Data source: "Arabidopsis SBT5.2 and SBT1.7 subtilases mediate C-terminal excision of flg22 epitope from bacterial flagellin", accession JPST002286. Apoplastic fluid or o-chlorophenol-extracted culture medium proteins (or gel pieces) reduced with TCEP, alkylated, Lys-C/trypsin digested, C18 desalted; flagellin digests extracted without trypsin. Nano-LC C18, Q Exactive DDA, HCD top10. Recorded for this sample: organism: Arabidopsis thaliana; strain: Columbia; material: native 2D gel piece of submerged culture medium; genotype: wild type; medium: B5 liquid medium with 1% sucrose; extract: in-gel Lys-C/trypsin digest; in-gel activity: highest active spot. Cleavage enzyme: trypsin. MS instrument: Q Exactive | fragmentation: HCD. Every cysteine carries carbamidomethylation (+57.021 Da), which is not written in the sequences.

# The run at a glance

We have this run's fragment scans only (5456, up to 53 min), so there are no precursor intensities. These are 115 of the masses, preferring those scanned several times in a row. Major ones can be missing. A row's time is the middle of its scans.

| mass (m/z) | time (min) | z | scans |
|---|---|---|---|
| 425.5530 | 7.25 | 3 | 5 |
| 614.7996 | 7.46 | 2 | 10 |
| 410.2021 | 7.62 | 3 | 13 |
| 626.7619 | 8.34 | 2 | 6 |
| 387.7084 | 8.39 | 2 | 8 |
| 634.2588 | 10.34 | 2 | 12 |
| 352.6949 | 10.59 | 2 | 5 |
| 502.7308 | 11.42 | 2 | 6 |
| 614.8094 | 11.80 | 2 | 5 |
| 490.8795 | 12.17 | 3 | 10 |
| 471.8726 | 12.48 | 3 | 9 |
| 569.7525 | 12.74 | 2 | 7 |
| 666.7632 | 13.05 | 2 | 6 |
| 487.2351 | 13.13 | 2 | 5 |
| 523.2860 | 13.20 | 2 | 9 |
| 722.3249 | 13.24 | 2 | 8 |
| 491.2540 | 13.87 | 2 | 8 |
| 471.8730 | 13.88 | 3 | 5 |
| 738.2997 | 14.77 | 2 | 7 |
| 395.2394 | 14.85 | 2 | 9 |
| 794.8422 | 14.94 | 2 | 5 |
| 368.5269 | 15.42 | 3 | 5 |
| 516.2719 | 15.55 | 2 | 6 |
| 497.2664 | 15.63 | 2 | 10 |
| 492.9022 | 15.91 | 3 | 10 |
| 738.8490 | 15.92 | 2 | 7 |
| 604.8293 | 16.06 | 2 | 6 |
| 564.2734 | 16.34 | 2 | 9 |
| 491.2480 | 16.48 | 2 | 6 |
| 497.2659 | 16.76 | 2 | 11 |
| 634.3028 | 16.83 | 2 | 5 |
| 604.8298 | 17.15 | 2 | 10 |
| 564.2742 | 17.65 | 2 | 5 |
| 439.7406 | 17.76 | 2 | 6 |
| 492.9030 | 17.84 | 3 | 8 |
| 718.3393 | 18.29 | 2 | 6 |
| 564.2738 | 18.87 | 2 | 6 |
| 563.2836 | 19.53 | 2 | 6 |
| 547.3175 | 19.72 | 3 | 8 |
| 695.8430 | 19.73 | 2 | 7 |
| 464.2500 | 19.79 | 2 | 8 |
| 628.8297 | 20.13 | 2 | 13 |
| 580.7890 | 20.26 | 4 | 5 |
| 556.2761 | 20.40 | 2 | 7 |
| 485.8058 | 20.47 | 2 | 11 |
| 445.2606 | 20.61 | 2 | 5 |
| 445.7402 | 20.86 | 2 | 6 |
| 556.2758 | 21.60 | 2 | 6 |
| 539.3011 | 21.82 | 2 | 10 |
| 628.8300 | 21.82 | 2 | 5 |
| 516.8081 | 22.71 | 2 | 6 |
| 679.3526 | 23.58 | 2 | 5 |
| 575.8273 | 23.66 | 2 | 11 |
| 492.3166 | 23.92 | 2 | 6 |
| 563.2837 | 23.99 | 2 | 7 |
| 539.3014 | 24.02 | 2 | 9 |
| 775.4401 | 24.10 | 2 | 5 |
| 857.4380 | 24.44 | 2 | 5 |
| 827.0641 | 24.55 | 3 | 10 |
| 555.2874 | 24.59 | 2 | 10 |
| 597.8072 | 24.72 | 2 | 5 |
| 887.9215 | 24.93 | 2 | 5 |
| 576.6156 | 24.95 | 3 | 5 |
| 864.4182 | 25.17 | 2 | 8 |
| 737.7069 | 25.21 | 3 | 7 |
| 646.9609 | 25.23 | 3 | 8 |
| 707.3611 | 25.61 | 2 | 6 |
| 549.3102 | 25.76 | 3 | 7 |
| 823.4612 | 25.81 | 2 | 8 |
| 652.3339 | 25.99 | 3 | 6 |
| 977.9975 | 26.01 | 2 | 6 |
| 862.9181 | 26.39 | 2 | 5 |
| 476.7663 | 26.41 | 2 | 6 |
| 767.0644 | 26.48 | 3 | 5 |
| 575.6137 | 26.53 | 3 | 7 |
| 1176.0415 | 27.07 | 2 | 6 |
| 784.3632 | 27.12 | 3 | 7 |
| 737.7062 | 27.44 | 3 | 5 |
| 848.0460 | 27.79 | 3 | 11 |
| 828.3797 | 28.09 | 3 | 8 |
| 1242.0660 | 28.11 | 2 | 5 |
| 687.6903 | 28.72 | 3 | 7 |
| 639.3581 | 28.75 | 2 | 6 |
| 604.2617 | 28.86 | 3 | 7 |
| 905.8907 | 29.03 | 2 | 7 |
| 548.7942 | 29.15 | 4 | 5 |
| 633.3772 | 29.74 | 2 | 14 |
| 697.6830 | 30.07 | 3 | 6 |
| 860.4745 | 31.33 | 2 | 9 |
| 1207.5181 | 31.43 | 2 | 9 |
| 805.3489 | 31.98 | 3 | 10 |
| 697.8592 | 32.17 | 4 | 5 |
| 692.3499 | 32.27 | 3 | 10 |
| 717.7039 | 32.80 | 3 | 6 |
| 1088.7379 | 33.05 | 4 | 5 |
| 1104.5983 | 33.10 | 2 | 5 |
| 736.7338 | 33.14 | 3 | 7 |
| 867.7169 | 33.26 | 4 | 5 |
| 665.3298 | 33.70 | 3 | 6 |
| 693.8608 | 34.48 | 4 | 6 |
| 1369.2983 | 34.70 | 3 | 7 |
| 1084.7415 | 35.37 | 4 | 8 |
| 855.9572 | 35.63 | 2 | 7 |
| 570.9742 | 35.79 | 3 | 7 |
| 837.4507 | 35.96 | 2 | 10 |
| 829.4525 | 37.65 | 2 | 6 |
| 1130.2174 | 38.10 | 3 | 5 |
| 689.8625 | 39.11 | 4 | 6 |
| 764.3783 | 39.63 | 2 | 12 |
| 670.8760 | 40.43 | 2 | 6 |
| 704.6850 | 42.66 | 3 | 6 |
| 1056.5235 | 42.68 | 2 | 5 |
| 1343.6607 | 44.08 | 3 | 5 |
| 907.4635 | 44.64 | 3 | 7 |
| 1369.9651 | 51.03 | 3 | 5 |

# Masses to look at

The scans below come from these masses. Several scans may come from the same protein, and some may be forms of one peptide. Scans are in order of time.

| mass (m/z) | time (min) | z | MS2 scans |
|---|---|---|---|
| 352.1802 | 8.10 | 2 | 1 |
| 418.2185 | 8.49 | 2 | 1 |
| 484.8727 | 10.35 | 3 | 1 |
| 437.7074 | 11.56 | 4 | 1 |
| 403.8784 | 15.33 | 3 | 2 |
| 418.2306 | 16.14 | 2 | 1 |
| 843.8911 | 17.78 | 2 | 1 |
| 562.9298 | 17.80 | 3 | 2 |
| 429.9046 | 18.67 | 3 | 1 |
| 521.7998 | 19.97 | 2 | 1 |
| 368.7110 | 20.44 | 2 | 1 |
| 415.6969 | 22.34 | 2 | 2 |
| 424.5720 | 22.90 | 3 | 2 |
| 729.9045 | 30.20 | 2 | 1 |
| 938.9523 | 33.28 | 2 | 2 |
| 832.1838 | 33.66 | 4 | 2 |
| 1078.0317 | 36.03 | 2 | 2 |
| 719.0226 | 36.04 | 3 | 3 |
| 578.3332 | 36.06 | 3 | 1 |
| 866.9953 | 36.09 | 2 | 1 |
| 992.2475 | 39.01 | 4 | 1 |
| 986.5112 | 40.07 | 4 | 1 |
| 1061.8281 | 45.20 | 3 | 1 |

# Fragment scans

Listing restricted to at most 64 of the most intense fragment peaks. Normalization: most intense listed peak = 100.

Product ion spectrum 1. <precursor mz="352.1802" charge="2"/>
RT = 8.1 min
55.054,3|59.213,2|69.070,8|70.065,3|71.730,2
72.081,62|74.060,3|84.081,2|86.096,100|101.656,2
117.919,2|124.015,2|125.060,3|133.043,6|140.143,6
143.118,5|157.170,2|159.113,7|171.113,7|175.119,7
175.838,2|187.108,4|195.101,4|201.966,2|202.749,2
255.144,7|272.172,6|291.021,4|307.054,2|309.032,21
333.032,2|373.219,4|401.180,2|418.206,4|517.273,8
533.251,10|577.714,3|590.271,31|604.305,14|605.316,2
Suggested sequence: LGGGPM[+15.9949]R (0.45) / LGM[+15.9949]PGGR (0.15)
More than one peptide fits the precursor and some of the fragments.
Ion assignments under the best match: imm(P) 70.065; imm(L/I) 86.096; a2 143.118; b2 171.113; y1 175.119; y5 533.251; y6 590.271

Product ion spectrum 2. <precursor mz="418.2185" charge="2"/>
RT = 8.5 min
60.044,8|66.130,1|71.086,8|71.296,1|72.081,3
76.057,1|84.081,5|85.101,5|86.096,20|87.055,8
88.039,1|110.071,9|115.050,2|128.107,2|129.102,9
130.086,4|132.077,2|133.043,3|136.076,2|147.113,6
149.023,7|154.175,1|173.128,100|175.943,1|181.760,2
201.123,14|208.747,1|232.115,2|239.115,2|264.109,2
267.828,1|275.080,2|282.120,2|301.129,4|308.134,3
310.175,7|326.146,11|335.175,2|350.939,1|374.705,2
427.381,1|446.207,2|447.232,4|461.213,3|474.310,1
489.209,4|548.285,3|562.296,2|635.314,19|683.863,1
Suggested sequence: SLSTHYK (0.99)
Protein: LysM domain-containing GPI-anchored protein 3 (LYM3, Q6NPN4, Arabidopsis thaliana)
Ion assignments: a1 60.044; imm(K-NH3) 84.081; imm(L/I) 86.096; imm(H) 110.071; y1-H2O 129.102; y1-NH3 130.086; imm(Y) 136.076; y1 147.113; a2 173.128; b2 201.123; internal TH 239.115; internal HY 301.129; internal STH-H2O 308.134; y2 310.175; internal STH 326.146; y6^2 374.705; y3 447.232; internal STHY 489.209; y4 548.285; y5 635.314

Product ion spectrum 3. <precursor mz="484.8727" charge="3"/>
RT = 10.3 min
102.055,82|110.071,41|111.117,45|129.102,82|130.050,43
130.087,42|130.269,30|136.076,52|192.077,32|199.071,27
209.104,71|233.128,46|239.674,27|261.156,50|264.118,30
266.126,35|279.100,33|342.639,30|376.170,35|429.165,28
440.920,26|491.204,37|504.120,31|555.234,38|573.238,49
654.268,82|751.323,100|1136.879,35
Suggested sequence: AHGYGSEPYDDNK (0.99)
Protein: hypothetical protein (AT9943_LOCUS17021, A0A7G2F1H0, Arabidopsis thaliana)
Ion assignments: imm(E) 102.055; imm(H) 110.071; y1-H2O 129.102; y1-NH3 130.087; imm(Y) 136.076; b2 209.104; y2 261.156; b3 266.126; b7-H2O^2 342.639; y6^2 376.170; y4 491.204; b6-H2O 555.234; b6 573.238; y5 654.268; y6 751.323

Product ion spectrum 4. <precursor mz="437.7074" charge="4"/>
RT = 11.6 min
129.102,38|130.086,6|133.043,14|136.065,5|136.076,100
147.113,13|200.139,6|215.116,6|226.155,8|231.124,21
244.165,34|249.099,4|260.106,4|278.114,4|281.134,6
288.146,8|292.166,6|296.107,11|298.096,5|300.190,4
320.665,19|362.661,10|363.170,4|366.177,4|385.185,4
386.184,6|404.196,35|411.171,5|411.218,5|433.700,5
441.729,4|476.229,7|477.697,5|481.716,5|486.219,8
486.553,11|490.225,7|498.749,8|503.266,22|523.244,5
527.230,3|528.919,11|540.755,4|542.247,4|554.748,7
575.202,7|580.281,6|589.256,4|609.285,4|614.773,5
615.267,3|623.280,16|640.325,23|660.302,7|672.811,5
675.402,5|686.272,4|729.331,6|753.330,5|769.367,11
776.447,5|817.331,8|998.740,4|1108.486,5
Suggested sequence: YKHCYNLEHVCPK (0.99)
Protein: Uncharacterized protein (Q9LT74, Arabidopsis thaliana)
Ion assignments: y1-H2O 129.102; y1-NH3 130.086; imm(C(cam)) 133.043; imm(Y) 136.076; y1 147.113; b3^2 215.116; y2-H2O 226.155; y2 244.165; internal VC 260.106; internal YN 278.114; b2 292.166; internal HC 298.096; y5^2 320.665; internal EHV 366.177; y6^2 385.185; y3-H2O 386.184; y3 404.196; b3-H2O 411.218; y7^2 441.729; b7-NH3^2 481.716; y11^3 486.219; y11^3 iso1 486.553; b7^2 490.225; y8^2 498.749; y4 503.266; y12^3 528.919; b8^2 554.748; internal HCYN 575.202; y9^2 580.281; b4 589.256; b9^2 623.280; y5 640.325; y10^2 660.302; b10^2 672.811; y6 769.367; b8 1108.486

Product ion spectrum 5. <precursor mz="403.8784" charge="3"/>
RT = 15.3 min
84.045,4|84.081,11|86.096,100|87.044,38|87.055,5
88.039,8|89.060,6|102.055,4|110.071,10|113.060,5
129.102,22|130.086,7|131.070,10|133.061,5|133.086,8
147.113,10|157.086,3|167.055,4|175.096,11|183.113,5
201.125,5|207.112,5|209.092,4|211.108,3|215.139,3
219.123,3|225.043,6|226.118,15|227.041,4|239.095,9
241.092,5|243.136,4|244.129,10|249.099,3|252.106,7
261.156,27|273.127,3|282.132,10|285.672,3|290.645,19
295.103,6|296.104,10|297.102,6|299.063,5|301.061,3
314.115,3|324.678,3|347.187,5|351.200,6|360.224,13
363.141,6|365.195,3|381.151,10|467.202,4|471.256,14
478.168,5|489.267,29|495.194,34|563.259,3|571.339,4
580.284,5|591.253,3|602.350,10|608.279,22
Suggested sequence: DQHNILEVNK (0.99)
Protein: Early nodulin-like protein 19 (ENODL19, Q9STZ8, Arabidopsis thaliana)
Ion assignments: imm(E-H2O) 84.045; imm(K-NH3) 84.081; imm(L/I) 86.096; imm(N) 87.055; a1 88.039; imm(E) 102.055; imm(H) 110.071; y1-H2O 129.102; y1-NH3 130.086; y1 147.113; internal LE-CO 215.139; b4-H2O^2 239.095; internal LE 243.136; y2-NH3 244.129; y2 261.156; y3 360.224; b3-H2O 363.141; internal HNI 365.195; b3 381.151; a4 467.202; y4-H2O 471.256; b4-NH3 478.168; y4 489.267; b4 495.194; a5 580.284; b5-NH3 591.253; y5 602.350; b5 608.279

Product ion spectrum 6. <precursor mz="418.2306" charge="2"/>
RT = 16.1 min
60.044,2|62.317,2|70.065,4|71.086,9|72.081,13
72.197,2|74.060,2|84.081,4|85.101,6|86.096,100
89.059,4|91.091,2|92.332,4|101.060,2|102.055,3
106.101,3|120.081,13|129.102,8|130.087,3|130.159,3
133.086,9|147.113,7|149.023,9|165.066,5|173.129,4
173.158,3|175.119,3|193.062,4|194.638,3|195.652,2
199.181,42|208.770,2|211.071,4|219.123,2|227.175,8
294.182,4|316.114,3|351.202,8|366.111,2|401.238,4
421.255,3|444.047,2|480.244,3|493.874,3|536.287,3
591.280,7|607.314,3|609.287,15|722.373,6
Suggested sequence: LIEEGFK (0.99)
Protein: hypothetical protein (AT9943_LOCUS17021, A0A7G2F1H0, Arabidopsis thaliana)
Ion assignments: imm(K-NH3) 84.081; imm(L/I) 86.096; imm(E) 102.055; imm(F) 120.081; y1-H2O 129.102; y1-NH3 130.087; y1 147.113; a2 199.181; b2 227.175; y2 294.182; internal EEG 316.114; y3 351.202; y4 480.244; y5-H2O 591.280; y5 609.287; y6 722.373

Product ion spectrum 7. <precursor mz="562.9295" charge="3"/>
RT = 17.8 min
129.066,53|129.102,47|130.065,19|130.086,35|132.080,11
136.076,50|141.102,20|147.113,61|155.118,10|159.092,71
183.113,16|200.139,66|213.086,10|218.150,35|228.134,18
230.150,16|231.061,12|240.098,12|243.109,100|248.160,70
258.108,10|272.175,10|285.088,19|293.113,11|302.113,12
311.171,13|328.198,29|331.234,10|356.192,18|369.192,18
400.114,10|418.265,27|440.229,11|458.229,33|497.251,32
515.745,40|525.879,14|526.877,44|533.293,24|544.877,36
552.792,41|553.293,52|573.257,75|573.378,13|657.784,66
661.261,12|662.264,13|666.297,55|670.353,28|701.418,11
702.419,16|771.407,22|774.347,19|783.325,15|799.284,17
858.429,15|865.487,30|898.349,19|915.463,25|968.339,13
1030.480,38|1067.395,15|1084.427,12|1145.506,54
Suggested sequence: GANLWDDGSTHDAVTK (0.99)
Protein: PYK10-binding protein 1 (PBP1, O04314, Arabidopsis thaliana)
Ion assignments: b2 129.066; y1-H2O 129.102; y1-NH3 130.086; y1 147.113; imm(W) 159.092; internal NL-CO 200.139; internal NL 228.134; y2-H2O 230.150; internal DD 231.061; b3 243.109; y2 248.160; internal WD 302.113; a4 328.198; b4 356.192; y4 418.265; y9^2 458.229; y10^2 515.745; y5 533.293; y11^2 573.257; y12-NH3^2 657.784; b13-NH3^2 662.264; y12^2 666.297; y6 670.353; y7 771.407; y8 858.429; y10 1030.480; y11 1145.506

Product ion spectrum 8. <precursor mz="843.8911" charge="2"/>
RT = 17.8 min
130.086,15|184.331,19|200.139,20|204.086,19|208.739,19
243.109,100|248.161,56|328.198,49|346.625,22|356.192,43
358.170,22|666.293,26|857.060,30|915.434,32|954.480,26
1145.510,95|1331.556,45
The same neutral mass as scan 7, in a different charge state and at about the same time. The peaks in common include scan 7's b3, b4, y2, y11 and y12^2.
Suggested sequence: GANLWDDGSTHDAVTK (0.90)
Protein: PYK10-binding protein 1 (PBP1, O04314, Arabidopsis thaliana)
Ion assignments: y1-NH3 130.086; b3 243.109; y2 248.161; a4 328.198; b4 356.192; y12^2 666.293; y11 1145.510

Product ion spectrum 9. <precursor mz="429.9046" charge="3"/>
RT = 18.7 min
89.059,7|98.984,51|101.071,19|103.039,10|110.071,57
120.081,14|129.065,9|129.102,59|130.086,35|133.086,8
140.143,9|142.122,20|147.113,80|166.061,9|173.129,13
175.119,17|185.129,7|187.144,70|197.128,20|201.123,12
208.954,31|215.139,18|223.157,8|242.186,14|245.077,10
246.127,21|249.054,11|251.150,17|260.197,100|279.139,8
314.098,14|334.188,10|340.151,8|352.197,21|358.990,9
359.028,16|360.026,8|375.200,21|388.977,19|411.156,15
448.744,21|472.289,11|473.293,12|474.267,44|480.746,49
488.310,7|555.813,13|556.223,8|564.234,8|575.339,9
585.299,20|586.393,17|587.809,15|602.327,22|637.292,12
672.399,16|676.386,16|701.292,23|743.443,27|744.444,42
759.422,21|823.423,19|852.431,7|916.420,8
Suggested sequence: ITLHM[+15.9949]TSLDLK (0.99)
Protein: Aspartyl protease AED3 (AED3, O04496, Arabidopsis thaliana)
Ion assignments: imm(H) 110.071; y1-H2O 129.102; y1-NH3 130.086; y1 147.113; a2 187.144; b2-H2O 197.128; b2 215.139; y2-H2O 242.186; y2 260.197; internal TLH-H2O 334.188; internal TLH 352.197; y8-CH4SO^2 448.744; y8^2 480.746; y4 488.310; y10-CH4SO^2 555.813; y5 575.339; y10^2 587.809; y6 676.386; y7-CH4SO 759.422; y7 823.423

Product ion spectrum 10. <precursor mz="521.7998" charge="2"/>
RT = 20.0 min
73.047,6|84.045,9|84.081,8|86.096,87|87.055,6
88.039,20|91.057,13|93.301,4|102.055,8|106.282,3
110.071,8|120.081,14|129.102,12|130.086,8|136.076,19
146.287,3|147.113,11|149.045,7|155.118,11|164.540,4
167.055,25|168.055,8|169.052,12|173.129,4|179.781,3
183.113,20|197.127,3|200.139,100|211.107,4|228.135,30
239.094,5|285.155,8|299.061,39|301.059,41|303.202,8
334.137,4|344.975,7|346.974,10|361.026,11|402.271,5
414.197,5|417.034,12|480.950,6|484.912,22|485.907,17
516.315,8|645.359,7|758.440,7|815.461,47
Suggested sequence: NLGLENVGVK (0.99)
Protein: Glutathione reductase, chloroplastic (EMB2360, P42770, Arabidopsis thaliana)
Ion assignments: imm(E-H2O) 84.045; imm(K-NH3) 84.081; imm(L/I) 86.096; a1 87.055; imm(E) 102.055; y1-H2O 129.102; y1-NH3 130.086; y1 147.113; a2 200.139; b2-NH3 211.107; b2 228.135; b3 285.155; y3 303.202; y4 402.271; internal GLEN 414.197; y5 516.315; y6 645.359; y7 758.440; y8 815.461

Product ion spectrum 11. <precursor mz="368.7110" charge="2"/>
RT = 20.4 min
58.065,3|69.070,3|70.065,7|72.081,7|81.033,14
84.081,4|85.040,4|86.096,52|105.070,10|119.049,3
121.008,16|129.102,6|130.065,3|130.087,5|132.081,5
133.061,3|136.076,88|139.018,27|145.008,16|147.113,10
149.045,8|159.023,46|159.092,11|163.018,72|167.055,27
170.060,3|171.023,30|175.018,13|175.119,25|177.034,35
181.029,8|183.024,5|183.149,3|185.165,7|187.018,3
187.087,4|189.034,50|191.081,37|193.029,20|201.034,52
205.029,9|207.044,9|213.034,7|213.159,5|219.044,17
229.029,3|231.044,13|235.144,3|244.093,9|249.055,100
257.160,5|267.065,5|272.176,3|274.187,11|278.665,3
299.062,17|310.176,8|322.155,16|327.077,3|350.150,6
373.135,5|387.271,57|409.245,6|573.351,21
Suggested sequence: unknown

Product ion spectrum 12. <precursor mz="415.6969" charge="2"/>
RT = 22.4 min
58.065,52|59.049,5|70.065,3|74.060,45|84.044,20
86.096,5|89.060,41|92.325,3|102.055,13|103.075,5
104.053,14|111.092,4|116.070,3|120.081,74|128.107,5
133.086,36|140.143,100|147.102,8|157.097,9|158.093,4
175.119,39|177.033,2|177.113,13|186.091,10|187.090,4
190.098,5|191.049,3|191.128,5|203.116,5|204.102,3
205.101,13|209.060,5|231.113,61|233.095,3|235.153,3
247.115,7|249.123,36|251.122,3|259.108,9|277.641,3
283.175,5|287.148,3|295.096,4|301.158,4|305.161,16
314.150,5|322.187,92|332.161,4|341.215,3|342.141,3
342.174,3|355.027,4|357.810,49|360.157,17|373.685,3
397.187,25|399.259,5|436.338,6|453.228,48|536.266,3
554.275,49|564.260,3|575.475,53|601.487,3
Suggested sequence: no peptide assigned

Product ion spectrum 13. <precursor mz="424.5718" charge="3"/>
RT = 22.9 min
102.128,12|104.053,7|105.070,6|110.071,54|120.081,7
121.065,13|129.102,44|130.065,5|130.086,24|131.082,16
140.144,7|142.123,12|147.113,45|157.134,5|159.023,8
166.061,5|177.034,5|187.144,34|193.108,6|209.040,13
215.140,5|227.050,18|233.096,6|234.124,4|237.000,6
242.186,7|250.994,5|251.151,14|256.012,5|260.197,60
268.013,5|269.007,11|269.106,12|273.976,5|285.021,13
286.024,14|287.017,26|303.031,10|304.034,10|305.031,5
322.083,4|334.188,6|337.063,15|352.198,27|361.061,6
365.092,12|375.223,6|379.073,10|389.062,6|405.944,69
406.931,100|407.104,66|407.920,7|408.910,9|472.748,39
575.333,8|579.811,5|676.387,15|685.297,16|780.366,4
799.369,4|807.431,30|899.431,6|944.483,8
Against scan 9, the neutral mass is about 16.00 Da lighter. Shared peaks include that scan's b2, y1, y2, y5 and y6. Moved by the same mass, divided by the ion's charge: that scan's y7 to 807.431, y8^2 to 472.748, y10^2 to 579.811.
Suggested sequence: ITLHMTSLDLK (0.99)
Protein: Aspartyl protease AED3 (AED3, O04496, Arabidopsis thaliana)
Ion assignments: imm(M) 104.053; imm(H) 110.071; y1-H2O 129.102; y1-NH3 130.086; y1 147.113; a2 187.144; b2 215.140; y2-H2O 242.186; y2 260.197; internal TLH-H2O 334.188; internal TLH 352.198; y3 375.223; y8^2 472.748; y5 575.333; y10^2 579.811; y6 676.387; y7 807.431; y8 944.483

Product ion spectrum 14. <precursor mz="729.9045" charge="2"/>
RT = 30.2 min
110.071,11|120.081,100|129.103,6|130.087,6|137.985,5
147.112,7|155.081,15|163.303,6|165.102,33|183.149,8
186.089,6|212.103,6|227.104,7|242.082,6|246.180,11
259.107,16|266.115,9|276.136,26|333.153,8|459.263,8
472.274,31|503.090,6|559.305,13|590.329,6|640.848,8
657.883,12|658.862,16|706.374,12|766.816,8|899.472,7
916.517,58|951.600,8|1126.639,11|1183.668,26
Suggested sequence: FQGPLPLFSPEVK (0.99)
Protein: Receptor-like kinase TMK4 (TMK4, Q9LK43, Arabidopsis thaliana)
Ion assignments: imm(F) 120.081; y1-H2O 129.103; y1-NH3 130.087; y1 147.112; internal GP 155.081; internal PE 227.104; y2 246.180; b2-NH3 259.107; b2 276.136; b3 333.153; y4 472.274; y5 559.305; y6 706.374; y8-NH3 899.472; y8 916.517; y10 1126.639; y11 1183.668

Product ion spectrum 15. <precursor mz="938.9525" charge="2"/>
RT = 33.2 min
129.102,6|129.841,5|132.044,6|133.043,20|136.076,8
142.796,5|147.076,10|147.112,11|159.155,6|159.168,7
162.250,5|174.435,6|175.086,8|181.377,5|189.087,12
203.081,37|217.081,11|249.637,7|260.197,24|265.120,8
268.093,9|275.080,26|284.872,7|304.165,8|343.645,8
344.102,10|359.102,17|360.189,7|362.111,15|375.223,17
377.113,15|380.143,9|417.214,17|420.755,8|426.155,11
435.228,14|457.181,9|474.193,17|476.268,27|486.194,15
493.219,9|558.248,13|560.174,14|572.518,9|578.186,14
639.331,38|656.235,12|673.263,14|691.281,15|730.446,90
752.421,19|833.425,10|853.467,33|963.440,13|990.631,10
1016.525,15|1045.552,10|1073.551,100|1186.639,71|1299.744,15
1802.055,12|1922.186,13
Suggested sequence: DTCNSLLGYTLYTDLK (0.99)
Protein: LysM domain-containing GPI-anchored protein 3 (LYM3, Q6NPN4, Arabidopsis thaliana)
Ion assignments: y1-H2O 129.102; imm(C(cam)) 133.043; imm(Y) 136.076; y1 147.112; a2 189.087; b2 217.081; y2 260.197; internal YT 265.120; internal CN 275.080; internal CNS-H2O 344.102; b3-H2O 359.102; internal CNS 362.111; y3 375.223; b3 377.113; internal YTD 380.143; y4 476.268; b5-H2O 560.174; b5 578.186; y5 639.331; b6-H2O 673.263; b6 691.281; y6 752.421; y7 853.467; y8 1016.525; y9 1073.551; y10 1186.639; y11 1299.744

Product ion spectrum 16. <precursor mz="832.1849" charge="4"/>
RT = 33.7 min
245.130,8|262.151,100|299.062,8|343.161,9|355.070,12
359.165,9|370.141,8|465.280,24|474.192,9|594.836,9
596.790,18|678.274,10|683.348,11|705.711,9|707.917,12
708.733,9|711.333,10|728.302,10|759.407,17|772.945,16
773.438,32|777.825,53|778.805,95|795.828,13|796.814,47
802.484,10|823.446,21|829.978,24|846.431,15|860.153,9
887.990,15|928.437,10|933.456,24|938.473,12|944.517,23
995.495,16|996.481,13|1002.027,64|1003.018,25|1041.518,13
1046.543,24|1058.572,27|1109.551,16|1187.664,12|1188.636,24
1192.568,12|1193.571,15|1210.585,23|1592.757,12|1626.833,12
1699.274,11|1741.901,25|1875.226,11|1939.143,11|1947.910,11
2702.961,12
Suggested sequence: not identified

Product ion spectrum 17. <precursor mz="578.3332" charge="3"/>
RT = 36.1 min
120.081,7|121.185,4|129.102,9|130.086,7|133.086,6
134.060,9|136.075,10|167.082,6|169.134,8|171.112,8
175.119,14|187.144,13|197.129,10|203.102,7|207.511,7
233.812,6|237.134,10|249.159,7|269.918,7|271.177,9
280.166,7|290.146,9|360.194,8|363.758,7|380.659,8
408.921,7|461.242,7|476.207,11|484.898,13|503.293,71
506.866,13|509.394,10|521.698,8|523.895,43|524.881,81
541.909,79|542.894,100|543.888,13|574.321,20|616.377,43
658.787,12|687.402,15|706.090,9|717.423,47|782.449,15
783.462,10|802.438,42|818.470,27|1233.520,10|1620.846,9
Suggested sequence: TPVYLLDITTLSQLR (0.99)
Protein: Protein trichome birefringence-like 37 (TBL37, O22960, Arabidopsis thaliana)
Ion assignments: imm(Y) 136.075; a2 171.112; y1 175.119; y2-NH3 271.177; b3-H2O 280.166; internal PVY 360.194; b4 461.242; y4 503.293; b5 574.321; y5 616.377; b6 687.402; y6 717.423; b7 802.438; y7 818.470

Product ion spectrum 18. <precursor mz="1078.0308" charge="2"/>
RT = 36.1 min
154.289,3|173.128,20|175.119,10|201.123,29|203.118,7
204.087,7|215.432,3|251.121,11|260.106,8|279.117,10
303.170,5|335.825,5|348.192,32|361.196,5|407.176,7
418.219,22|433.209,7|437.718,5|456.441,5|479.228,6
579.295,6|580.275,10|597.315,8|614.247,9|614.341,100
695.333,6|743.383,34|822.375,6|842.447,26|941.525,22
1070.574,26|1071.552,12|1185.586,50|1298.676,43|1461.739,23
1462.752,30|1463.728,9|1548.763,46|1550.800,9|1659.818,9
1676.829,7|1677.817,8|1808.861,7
Suggested sequence: TVFMQSYIDEVVEPVGWR (0.99)
Protein: Probable pectinesterase/pectinesterase inhibitor 41 (PME41, Q8RXK7, Arabidopsis thaliana)
Ion assignments: a2 173.128; y1 175.119; b2 201.123; internal FM-CO 251.121; internal MQ 260.106; internal FM 279.117; b3 348.192; y2 361.196; internal FMQ 407.176; y3 418.219; b4 479.228; y5-NH3 597.315; y5 614.341; y6 743.383; y7 842.447; y8 941.525; y9 1070.574; y10 1185.586; y11 1298.676; y12 1461.739; y12 iso1 1462.752; y13 1548.763; y14-NH3 1659.818; y14 1676.829

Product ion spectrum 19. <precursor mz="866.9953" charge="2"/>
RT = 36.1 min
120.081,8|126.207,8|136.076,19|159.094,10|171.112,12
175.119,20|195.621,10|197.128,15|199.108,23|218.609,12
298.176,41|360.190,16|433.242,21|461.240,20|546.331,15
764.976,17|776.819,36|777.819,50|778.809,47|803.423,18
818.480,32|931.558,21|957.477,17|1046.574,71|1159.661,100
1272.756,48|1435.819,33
Same neutral mass as scan 17, in a different charge state and at about the same time. Recurring here: scan 17's b4, y1 and y7.
Suggested sequence: TPVYLLDITTLSQLR (0.99)
Protein: Protein trichome birefringence-like 37 (TBL37, O22960, Arabidopsis thaliana)
Ion assignments: imm(Y) 136.076; a2 171.112; y1 175.119; internal PV 197.128; b2 199.108; b3 298.176; internal PVY 360.190; a4 433.242; b4 461.240; y7 818.480; y8 931.558; y9 1046.574; y10 1159.661; y11 1272.756; y12 1435.819

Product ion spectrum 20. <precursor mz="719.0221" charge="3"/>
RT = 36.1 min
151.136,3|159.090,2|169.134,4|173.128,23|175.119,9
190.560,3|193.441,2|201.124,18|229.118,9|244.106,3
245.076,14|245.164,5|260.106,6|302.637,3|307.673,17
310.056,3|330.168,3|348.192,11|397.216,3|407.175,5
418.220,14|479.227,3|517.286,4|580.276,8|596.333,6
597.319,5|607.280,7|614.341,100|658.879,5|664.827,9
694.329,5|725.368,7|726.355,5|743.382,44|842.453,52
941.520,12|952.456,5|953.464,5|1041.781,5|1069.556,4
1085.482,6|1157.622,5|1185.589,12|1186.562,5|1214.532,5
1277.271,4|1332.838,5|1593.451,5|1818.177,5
Same neutral mass as scan 18, in a different charge state and at about the same time. Recurring here: that scan's b4, y1, y3, y5, y6, y7, y8 and y10.
Suggested sequence: TVFMQSYIDEVVEPVGWR (0.99)
Protein: Probable pectinesterase/pectinesterase inhibitor 41 (PME41, Q8RXK7, Arabidopsis thaliana)
Ion assignments: imm(W) 159.090; a2 173.128; y1 175.119; b2 201.124; internal ID 229.118; internal GW 244.106; internal DE 245.076; internal MQ 260.106; y5^2 307.673; b3 348.192; internal FMQ 407.175; y3 418.220; b4 479.227; y4 517.286; y5-NH3 597.319; b5 607.280; y5 614.341; b6 694.329; y6-H2O 725.368; y6-NH3 726.355; y6 743.382; y7 842.453; y8 941.520; b8-H2O 952.456; b8-H2O iso1 953.464; b9 1085.482; y10 1185.589; b10 1214.532

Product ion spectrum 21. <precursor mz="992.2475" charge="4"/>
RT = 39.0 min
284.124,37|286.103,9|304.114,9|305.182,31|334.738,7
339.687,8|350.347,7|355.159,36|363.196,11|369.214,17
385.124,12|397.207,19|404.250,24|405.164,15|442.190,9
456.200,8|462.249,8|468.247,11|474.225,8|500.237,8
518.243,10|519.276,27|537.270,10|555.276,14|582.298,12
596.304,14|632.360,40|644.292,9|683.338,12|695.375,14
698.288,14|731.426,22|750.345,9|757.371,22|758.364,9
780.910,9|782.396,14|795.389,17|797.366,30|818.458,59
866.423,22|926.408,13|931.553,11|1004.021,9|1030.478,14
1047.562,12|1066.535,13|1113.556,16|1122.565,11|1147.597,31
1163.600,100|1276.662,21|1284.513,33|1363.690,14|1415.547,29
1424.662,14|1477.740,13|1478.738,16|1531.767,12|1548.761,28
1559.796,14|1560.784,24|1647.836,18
Suggested sequence: TSDTLGSIADSVYGGLVSPEQIQVANSETDLSVLDVGTK (0.90)
Protein: LysM domain-containing GPI-anchored protein 3 (LYM3, Q6NPN4, Arabidopsis thaliana)
Ion assignments: b3-H2O 286.103; b3 304.114; y3 305.182; internal PEQ 355.159; y4 404.250; b4 405.164; internal SPEQ 442.190; internal PEQI 468.247; b5-H2O 500.237; b5 518.243; y5 519.276; internal PEQIQ 596.304; y6 632.360; b7-H2O 644.292; internal PEQIQV 695.375; y7 731.426; b8-H2O 757.371; y8 818.458; y9 931.553; b11-H2O 1030.478; y21-NH3^2 1113.556; y12 1276.662; y13 1363.690; b15 1424.662; y14 1477.740; y14 iso1 1478.738; y15-NH3 1531.767; y15 1548.761; y30^2 1560.784; y16 1647.836

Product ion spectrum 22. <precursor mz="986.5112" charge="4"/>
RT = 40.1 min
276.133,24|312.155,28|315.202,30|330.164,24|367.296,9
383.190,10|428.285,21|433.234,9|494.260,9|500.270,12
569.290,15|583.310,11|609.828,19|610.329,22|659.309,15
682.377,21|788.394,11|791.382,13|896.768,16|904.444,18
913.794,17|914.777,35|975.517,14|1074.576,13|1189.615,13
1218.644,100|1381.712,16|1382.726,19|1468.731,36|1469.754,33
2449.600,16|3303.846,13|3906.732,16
Suggested sequence: VTEVASLFQVDPVSM[+15.9949]LLSNSIDISYPDVENHVLPAK (0.90)
Protein: LysM domain-containing GPI-anchored protein 3 (LYM3, Q6NPN4, Arabidopsis thaliana)
Ion assignments: internal FQ 276.133; b3-H2O 312.155; y3 315.202; b3 330.164; y4 428.285; b5 500.270; b6-H2O 569.290; y11^2 609.828; y11^2 iso1 610.329; b7-H2O 682.377; b9 975.517; b10 1074.576; b11 1189.615; y11 1218.644; y12 1381.712; y12 iso1 1382.726; y13 1468.731

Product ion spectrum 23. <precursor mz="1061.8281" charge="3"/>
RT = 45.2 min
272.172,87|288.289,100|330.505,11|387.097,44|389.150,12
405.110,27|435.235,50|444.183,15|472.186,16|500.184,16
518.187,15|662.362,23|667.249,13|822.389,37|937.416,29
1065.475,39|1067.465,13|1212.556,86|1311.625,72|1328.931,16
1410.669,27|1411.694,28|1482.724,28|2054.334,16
Suggested sequence: ECDIYGTVDFIFGNAAVVFQDCNLYPR (0.90)
Protein: Probable pectinesterase/pectinesterase inhibitor 41 (PME41, Q8RXK7, Arabidopsis thaliana)
Ion assignments: y2 272.172; b3-H2O 387.097; internal CDI 389.150; b3 405.110; y3 435.235; b4-H2O 500.184; b4 518.187; y5 662.362; y6 822.389; y7 937.416; y8 1065.475; y9 1212.556; y10 1311.625; y11 1410.669

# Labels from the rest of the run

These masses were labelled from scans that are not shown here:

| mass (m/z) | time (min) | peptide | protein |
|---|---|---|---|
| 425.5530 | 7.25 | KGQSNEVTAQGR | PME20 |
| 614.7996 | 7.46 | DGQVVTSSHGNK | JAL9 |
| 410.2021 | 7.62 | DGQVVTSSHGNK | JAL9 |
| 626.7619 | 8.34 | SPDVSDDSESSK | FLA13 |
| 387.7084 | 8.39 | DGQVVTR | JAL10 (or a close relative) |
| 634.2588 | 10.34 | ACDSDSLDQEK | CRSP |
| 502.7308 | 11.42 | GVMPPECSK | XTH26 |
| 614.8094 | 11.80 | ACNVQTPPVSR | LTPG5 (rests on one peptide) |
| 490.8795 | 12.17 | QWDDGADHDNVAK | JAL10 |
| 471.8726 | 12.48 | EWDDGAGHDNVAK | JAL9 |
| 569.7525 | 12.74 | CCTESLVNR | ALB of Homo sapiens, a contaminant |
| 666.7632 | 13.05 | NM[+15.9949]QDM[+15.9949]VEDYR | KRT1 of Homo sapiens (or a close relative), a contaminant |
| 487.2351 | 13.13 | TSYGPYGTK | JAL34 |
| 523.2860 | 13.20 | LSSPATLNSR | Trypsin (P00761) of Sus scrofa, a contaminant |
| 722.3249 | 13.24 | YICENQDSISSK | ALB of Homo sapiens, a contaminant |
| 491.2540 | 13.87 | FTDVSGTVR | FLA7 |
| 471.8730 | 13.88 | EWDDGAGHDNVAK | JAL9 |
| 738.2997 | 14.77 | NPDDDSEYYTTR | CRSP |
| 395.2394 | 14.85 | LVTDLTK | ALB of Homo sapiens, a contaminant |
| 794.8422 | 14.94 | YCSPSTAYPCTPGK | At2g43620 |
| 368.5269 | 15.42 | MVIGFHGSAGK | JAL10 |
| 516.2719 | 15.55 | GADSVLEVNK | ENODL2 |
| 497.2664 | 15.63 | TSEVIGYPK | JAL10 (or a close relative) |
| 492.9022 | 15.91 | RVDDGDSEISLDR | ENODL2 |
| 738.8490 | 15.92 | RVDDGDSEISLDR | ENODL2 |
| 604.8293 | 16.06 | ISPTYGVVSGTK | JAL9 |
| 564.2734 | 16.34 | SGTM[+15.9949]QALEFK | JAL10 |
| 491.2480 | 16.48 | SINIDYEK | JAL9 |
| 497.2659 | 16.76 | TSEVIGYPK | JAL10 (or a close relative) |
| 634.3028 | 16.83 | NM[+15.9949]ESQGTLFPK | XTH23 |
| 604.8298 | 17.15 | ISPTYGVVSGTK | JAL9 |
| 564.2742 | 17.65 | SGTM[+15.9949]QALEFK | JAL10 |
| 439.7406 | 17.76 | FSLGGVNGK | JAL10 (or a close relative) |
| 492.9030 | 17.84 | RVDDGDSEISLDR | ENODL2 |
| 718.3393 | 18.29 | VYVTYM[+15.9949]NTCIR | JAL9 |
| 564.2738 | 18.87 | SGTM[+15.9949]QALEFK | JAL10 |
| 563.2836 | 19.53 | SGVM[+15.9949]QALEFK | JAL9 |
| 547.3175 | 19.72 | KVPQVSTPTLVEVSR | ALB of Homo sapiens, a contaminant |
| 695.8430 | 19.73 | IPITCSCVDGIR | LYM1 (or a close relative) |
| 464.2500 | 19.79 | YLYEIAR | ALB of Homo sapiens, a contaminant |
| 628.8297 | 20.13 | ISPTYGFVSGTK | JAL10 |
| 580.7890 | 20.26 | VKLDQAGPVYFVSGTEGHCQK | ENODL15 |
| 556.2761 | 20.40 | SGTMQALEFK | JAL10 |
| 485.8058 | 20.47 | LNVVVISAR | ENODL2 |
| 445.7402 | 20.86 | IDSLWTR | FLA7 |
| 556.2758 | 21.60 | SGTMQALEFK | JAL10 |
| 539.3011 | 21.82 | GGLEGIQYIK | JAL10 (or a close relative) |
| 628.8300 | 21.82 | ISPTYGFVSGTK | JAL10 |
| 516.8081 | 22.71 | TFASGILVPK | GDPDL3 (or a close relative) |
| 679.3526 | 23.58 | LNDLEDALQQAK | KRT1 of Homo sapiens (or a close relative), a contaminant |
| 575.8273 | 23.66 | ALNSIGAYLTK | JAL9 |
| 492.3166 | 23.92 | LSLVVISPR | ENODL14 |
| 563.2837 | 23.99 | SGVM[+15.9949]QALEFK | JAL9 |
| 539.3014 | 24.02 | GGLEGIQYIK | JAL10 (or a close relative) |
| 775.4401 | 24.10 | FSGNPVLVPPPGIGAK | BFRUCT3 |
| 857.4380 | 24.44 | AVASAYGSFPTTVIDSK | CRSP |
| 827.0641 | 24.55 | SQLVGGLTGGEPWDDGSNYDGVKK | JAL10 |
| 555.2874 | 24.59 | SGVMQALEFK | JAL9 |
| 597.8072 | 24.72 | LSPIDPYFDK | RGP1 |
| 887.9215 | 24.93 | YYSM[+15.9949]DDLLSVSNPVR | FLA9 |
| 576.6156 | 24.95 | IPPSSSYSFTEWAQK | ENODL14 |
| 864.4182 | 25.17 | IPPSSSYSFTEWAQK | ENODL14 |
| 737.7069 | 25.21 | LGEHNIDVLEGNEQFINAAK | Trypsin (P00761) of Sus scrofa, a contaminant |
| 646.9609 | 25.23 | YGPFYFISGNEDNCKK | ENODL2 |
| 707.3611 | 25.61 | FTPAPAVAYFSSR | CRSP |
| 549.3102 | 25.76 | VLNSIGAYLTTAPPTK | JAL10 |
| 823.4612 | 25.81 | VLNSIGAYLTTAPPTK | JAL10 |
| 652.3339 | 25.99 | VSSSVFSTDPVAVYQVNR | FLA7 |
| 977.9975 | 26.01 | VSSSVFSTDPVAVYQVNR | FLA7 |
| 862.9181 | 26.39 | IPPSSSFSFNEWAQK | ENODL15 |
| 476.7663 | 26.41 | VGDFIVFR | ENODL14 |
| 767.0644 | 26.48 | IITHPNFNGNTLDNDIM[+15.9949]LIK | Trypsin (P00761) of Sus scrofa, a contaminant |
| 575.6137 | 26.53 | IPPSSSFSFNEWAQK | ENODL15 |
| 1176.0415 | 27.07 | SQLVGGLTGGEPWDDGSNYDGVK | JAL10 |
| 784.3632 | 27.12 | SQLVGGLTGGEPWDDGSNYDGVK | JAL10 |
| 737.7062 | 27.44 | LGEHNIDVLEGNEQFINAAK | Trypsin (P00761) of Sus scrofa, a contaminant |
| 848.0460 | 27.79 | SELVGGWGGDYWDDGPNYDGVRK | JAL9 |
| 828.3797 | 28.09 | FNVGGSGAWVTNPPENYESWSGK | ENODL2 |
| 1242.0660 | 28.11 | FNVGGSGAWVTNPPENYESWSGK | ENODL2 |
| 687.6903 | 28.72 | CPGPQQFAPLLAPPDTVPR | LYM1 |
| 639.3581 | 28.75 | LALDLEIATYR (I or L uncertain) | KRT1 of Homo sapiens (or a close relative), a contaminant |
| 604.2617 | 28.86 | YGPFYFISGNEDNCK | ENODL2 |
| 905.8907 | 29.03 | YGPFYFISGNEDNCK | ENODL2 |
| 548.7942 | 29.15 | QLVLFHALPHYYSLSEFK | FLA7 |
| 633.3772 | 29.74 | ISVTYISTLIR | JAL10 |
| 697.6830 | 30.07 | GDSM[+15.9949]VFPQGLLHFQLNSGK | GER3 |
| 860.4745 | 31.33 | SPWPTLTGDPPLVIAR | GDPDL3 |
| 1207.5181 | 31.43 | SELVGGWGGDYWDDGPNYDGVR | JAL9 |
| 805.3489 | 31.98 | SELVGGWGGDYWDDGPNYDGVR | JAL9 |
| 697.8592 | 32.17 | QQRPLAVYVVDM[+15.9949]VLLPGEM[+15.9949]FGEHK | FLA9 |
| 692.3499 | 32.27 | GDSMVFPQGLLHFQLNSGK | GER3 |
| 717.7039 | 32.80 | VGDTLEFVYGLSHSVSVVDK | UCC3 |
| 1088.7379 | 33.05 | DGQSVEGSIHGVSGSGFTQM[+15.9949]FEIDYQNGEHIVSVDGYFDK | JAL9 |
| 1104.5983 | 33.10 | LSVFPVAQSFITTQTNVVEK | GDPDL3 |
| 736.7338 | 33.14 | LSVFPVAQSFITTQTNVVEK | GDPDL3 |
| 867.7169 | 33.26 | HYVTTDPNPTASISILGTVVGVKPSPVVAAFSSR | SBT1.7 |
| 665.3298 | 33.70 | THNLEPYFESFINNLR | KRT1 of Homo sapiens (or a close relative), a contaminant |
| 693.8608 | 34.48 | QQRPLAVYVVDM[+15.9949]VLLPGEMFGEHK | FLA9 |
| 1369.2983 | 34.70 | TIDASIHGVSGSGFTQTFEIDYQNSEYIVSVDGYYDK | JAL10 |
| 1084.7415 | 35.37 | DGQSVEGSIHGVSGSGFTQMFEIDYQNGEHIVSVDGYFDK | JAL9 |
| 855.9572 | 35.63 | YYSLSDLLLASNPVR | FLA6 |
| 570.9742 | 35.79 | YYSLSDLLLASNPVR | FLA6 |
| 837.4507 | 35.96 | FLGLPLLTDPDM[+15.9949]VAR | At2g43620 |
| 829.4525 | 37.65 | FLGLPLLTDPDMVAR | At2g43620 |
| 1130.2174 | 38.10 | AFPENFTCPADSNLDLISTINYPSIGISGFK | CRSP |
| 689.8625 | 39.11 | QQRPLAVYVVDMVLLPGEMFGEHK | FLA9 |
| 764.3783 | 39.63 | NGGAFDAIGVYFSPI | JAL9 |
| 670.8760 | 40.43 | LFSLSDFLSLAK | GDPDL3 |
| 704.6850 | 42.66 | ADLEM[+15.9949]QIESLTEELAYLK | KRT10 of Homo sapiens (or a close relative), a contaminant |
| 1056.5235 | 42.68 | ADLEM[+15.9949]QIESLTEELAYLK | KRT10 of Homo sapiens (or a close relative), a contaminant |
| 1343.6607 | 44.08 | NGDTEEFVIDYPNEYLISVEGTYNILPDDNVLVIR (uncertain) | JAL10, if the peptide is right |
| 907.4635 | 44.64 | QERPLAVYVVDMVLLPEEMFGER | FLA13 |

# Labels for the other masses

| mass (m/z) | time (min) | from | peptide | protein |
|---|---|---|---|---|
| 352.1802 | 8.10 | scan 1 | LGGGPM[+15.9949]R (only a guess) | - |
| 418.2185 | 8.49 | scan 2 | SLSTHYK | LYM3 |
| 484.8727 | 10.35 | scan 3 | AHGYGSEPYDDNK | hypothetical protein (A0A7G2F1H0) |
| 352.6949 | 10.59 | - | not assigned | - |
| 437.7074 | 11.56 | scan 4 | YKHCYNLEHVCPK | Uncharacterized protein (Q9LT74) |
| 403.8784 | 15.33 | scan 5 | DQHNILEVNK | ENODL19 |
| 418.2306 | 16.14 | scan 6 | LIEEGFK | hypothetical protein (A0A7G2F1H0) |
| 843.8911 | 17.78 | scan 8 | GANLWDDGSTHDAVTK | PBP1 |
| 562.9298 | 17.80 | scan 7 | GANLWDDGSTHDAVTK | PBP1 |
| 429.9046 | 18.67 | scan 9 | ITLHM[+15.9949]TSLDLK | AED3 |
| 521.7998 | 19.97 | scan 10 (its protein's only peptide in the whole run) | NLGLENVGVK | EMB2360 (rests on one peptide) |
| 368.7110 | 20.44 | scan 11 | not assigned | - |
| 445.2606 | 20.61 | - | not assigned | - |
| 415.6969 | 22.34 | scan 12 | not assigned | - |
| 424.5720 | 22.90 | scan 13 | ITLHMTSLDLK | AED3 |
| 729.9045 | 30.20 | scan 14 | FQGPLPLFSPEVK | TMK4 |
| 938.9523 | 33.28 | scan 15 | DTCNSLLGYTLYTDLK | LYM3 |
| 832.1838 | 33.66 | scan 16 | not assigned | - |
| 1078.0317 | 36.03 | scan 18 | TVFMQSYIDEVVEPVGWR | PME41 |
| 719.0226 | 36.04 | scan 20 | TVFMQSYIDEVVEPVGWR | PME41 |
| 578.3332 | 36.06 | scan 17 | TPVYLLDITTLSQLR | TBL37 |
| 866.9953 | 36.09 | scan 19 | TPVYLLDITTLSQLR | TBL37 |
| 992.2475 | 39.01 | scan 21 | TSDTLGSIADSVYGGLVSPEQIQVANSETDLSVLDVGTK | LYM3 |
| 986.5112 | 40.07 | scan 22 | VTEVASLFQVDPVSM[+15.9949]LLSNSIDISYPDVENHVLPAK | LYM3 |
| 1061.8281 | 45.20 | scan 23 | ECDIYGTVDFIFGNAAVVFQDCNLYPR | PME41 |
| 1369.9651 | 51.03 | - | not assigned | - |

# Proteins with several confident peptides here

- Scans 2, 15, 21 and 22: 4 peptides of LysM domain-containing GPI-anchored protein 3 (LYM3, Q6NPN4, Arabidopsis thaliana). These scans cover residues 35-86, 104-110 and 113-151 of its 423 residues.
- Scans 3 and 6: 2 peptides of hypothetical protein (AT9943_LOCUS17021, A0A7G2F1H0, Arabidopsis thaliana). These scans cover residues 369-381 and 463-469 of its 501 residues.
- Scans 18, 20 and 23: 2 peptides of Probable pectinesterase/pectinesterase inhibitor 41 (PME41, Q8RXK7, Arabidopsis thaliana). These scans cover residues 402-428 and 486-503 of its 573 residues.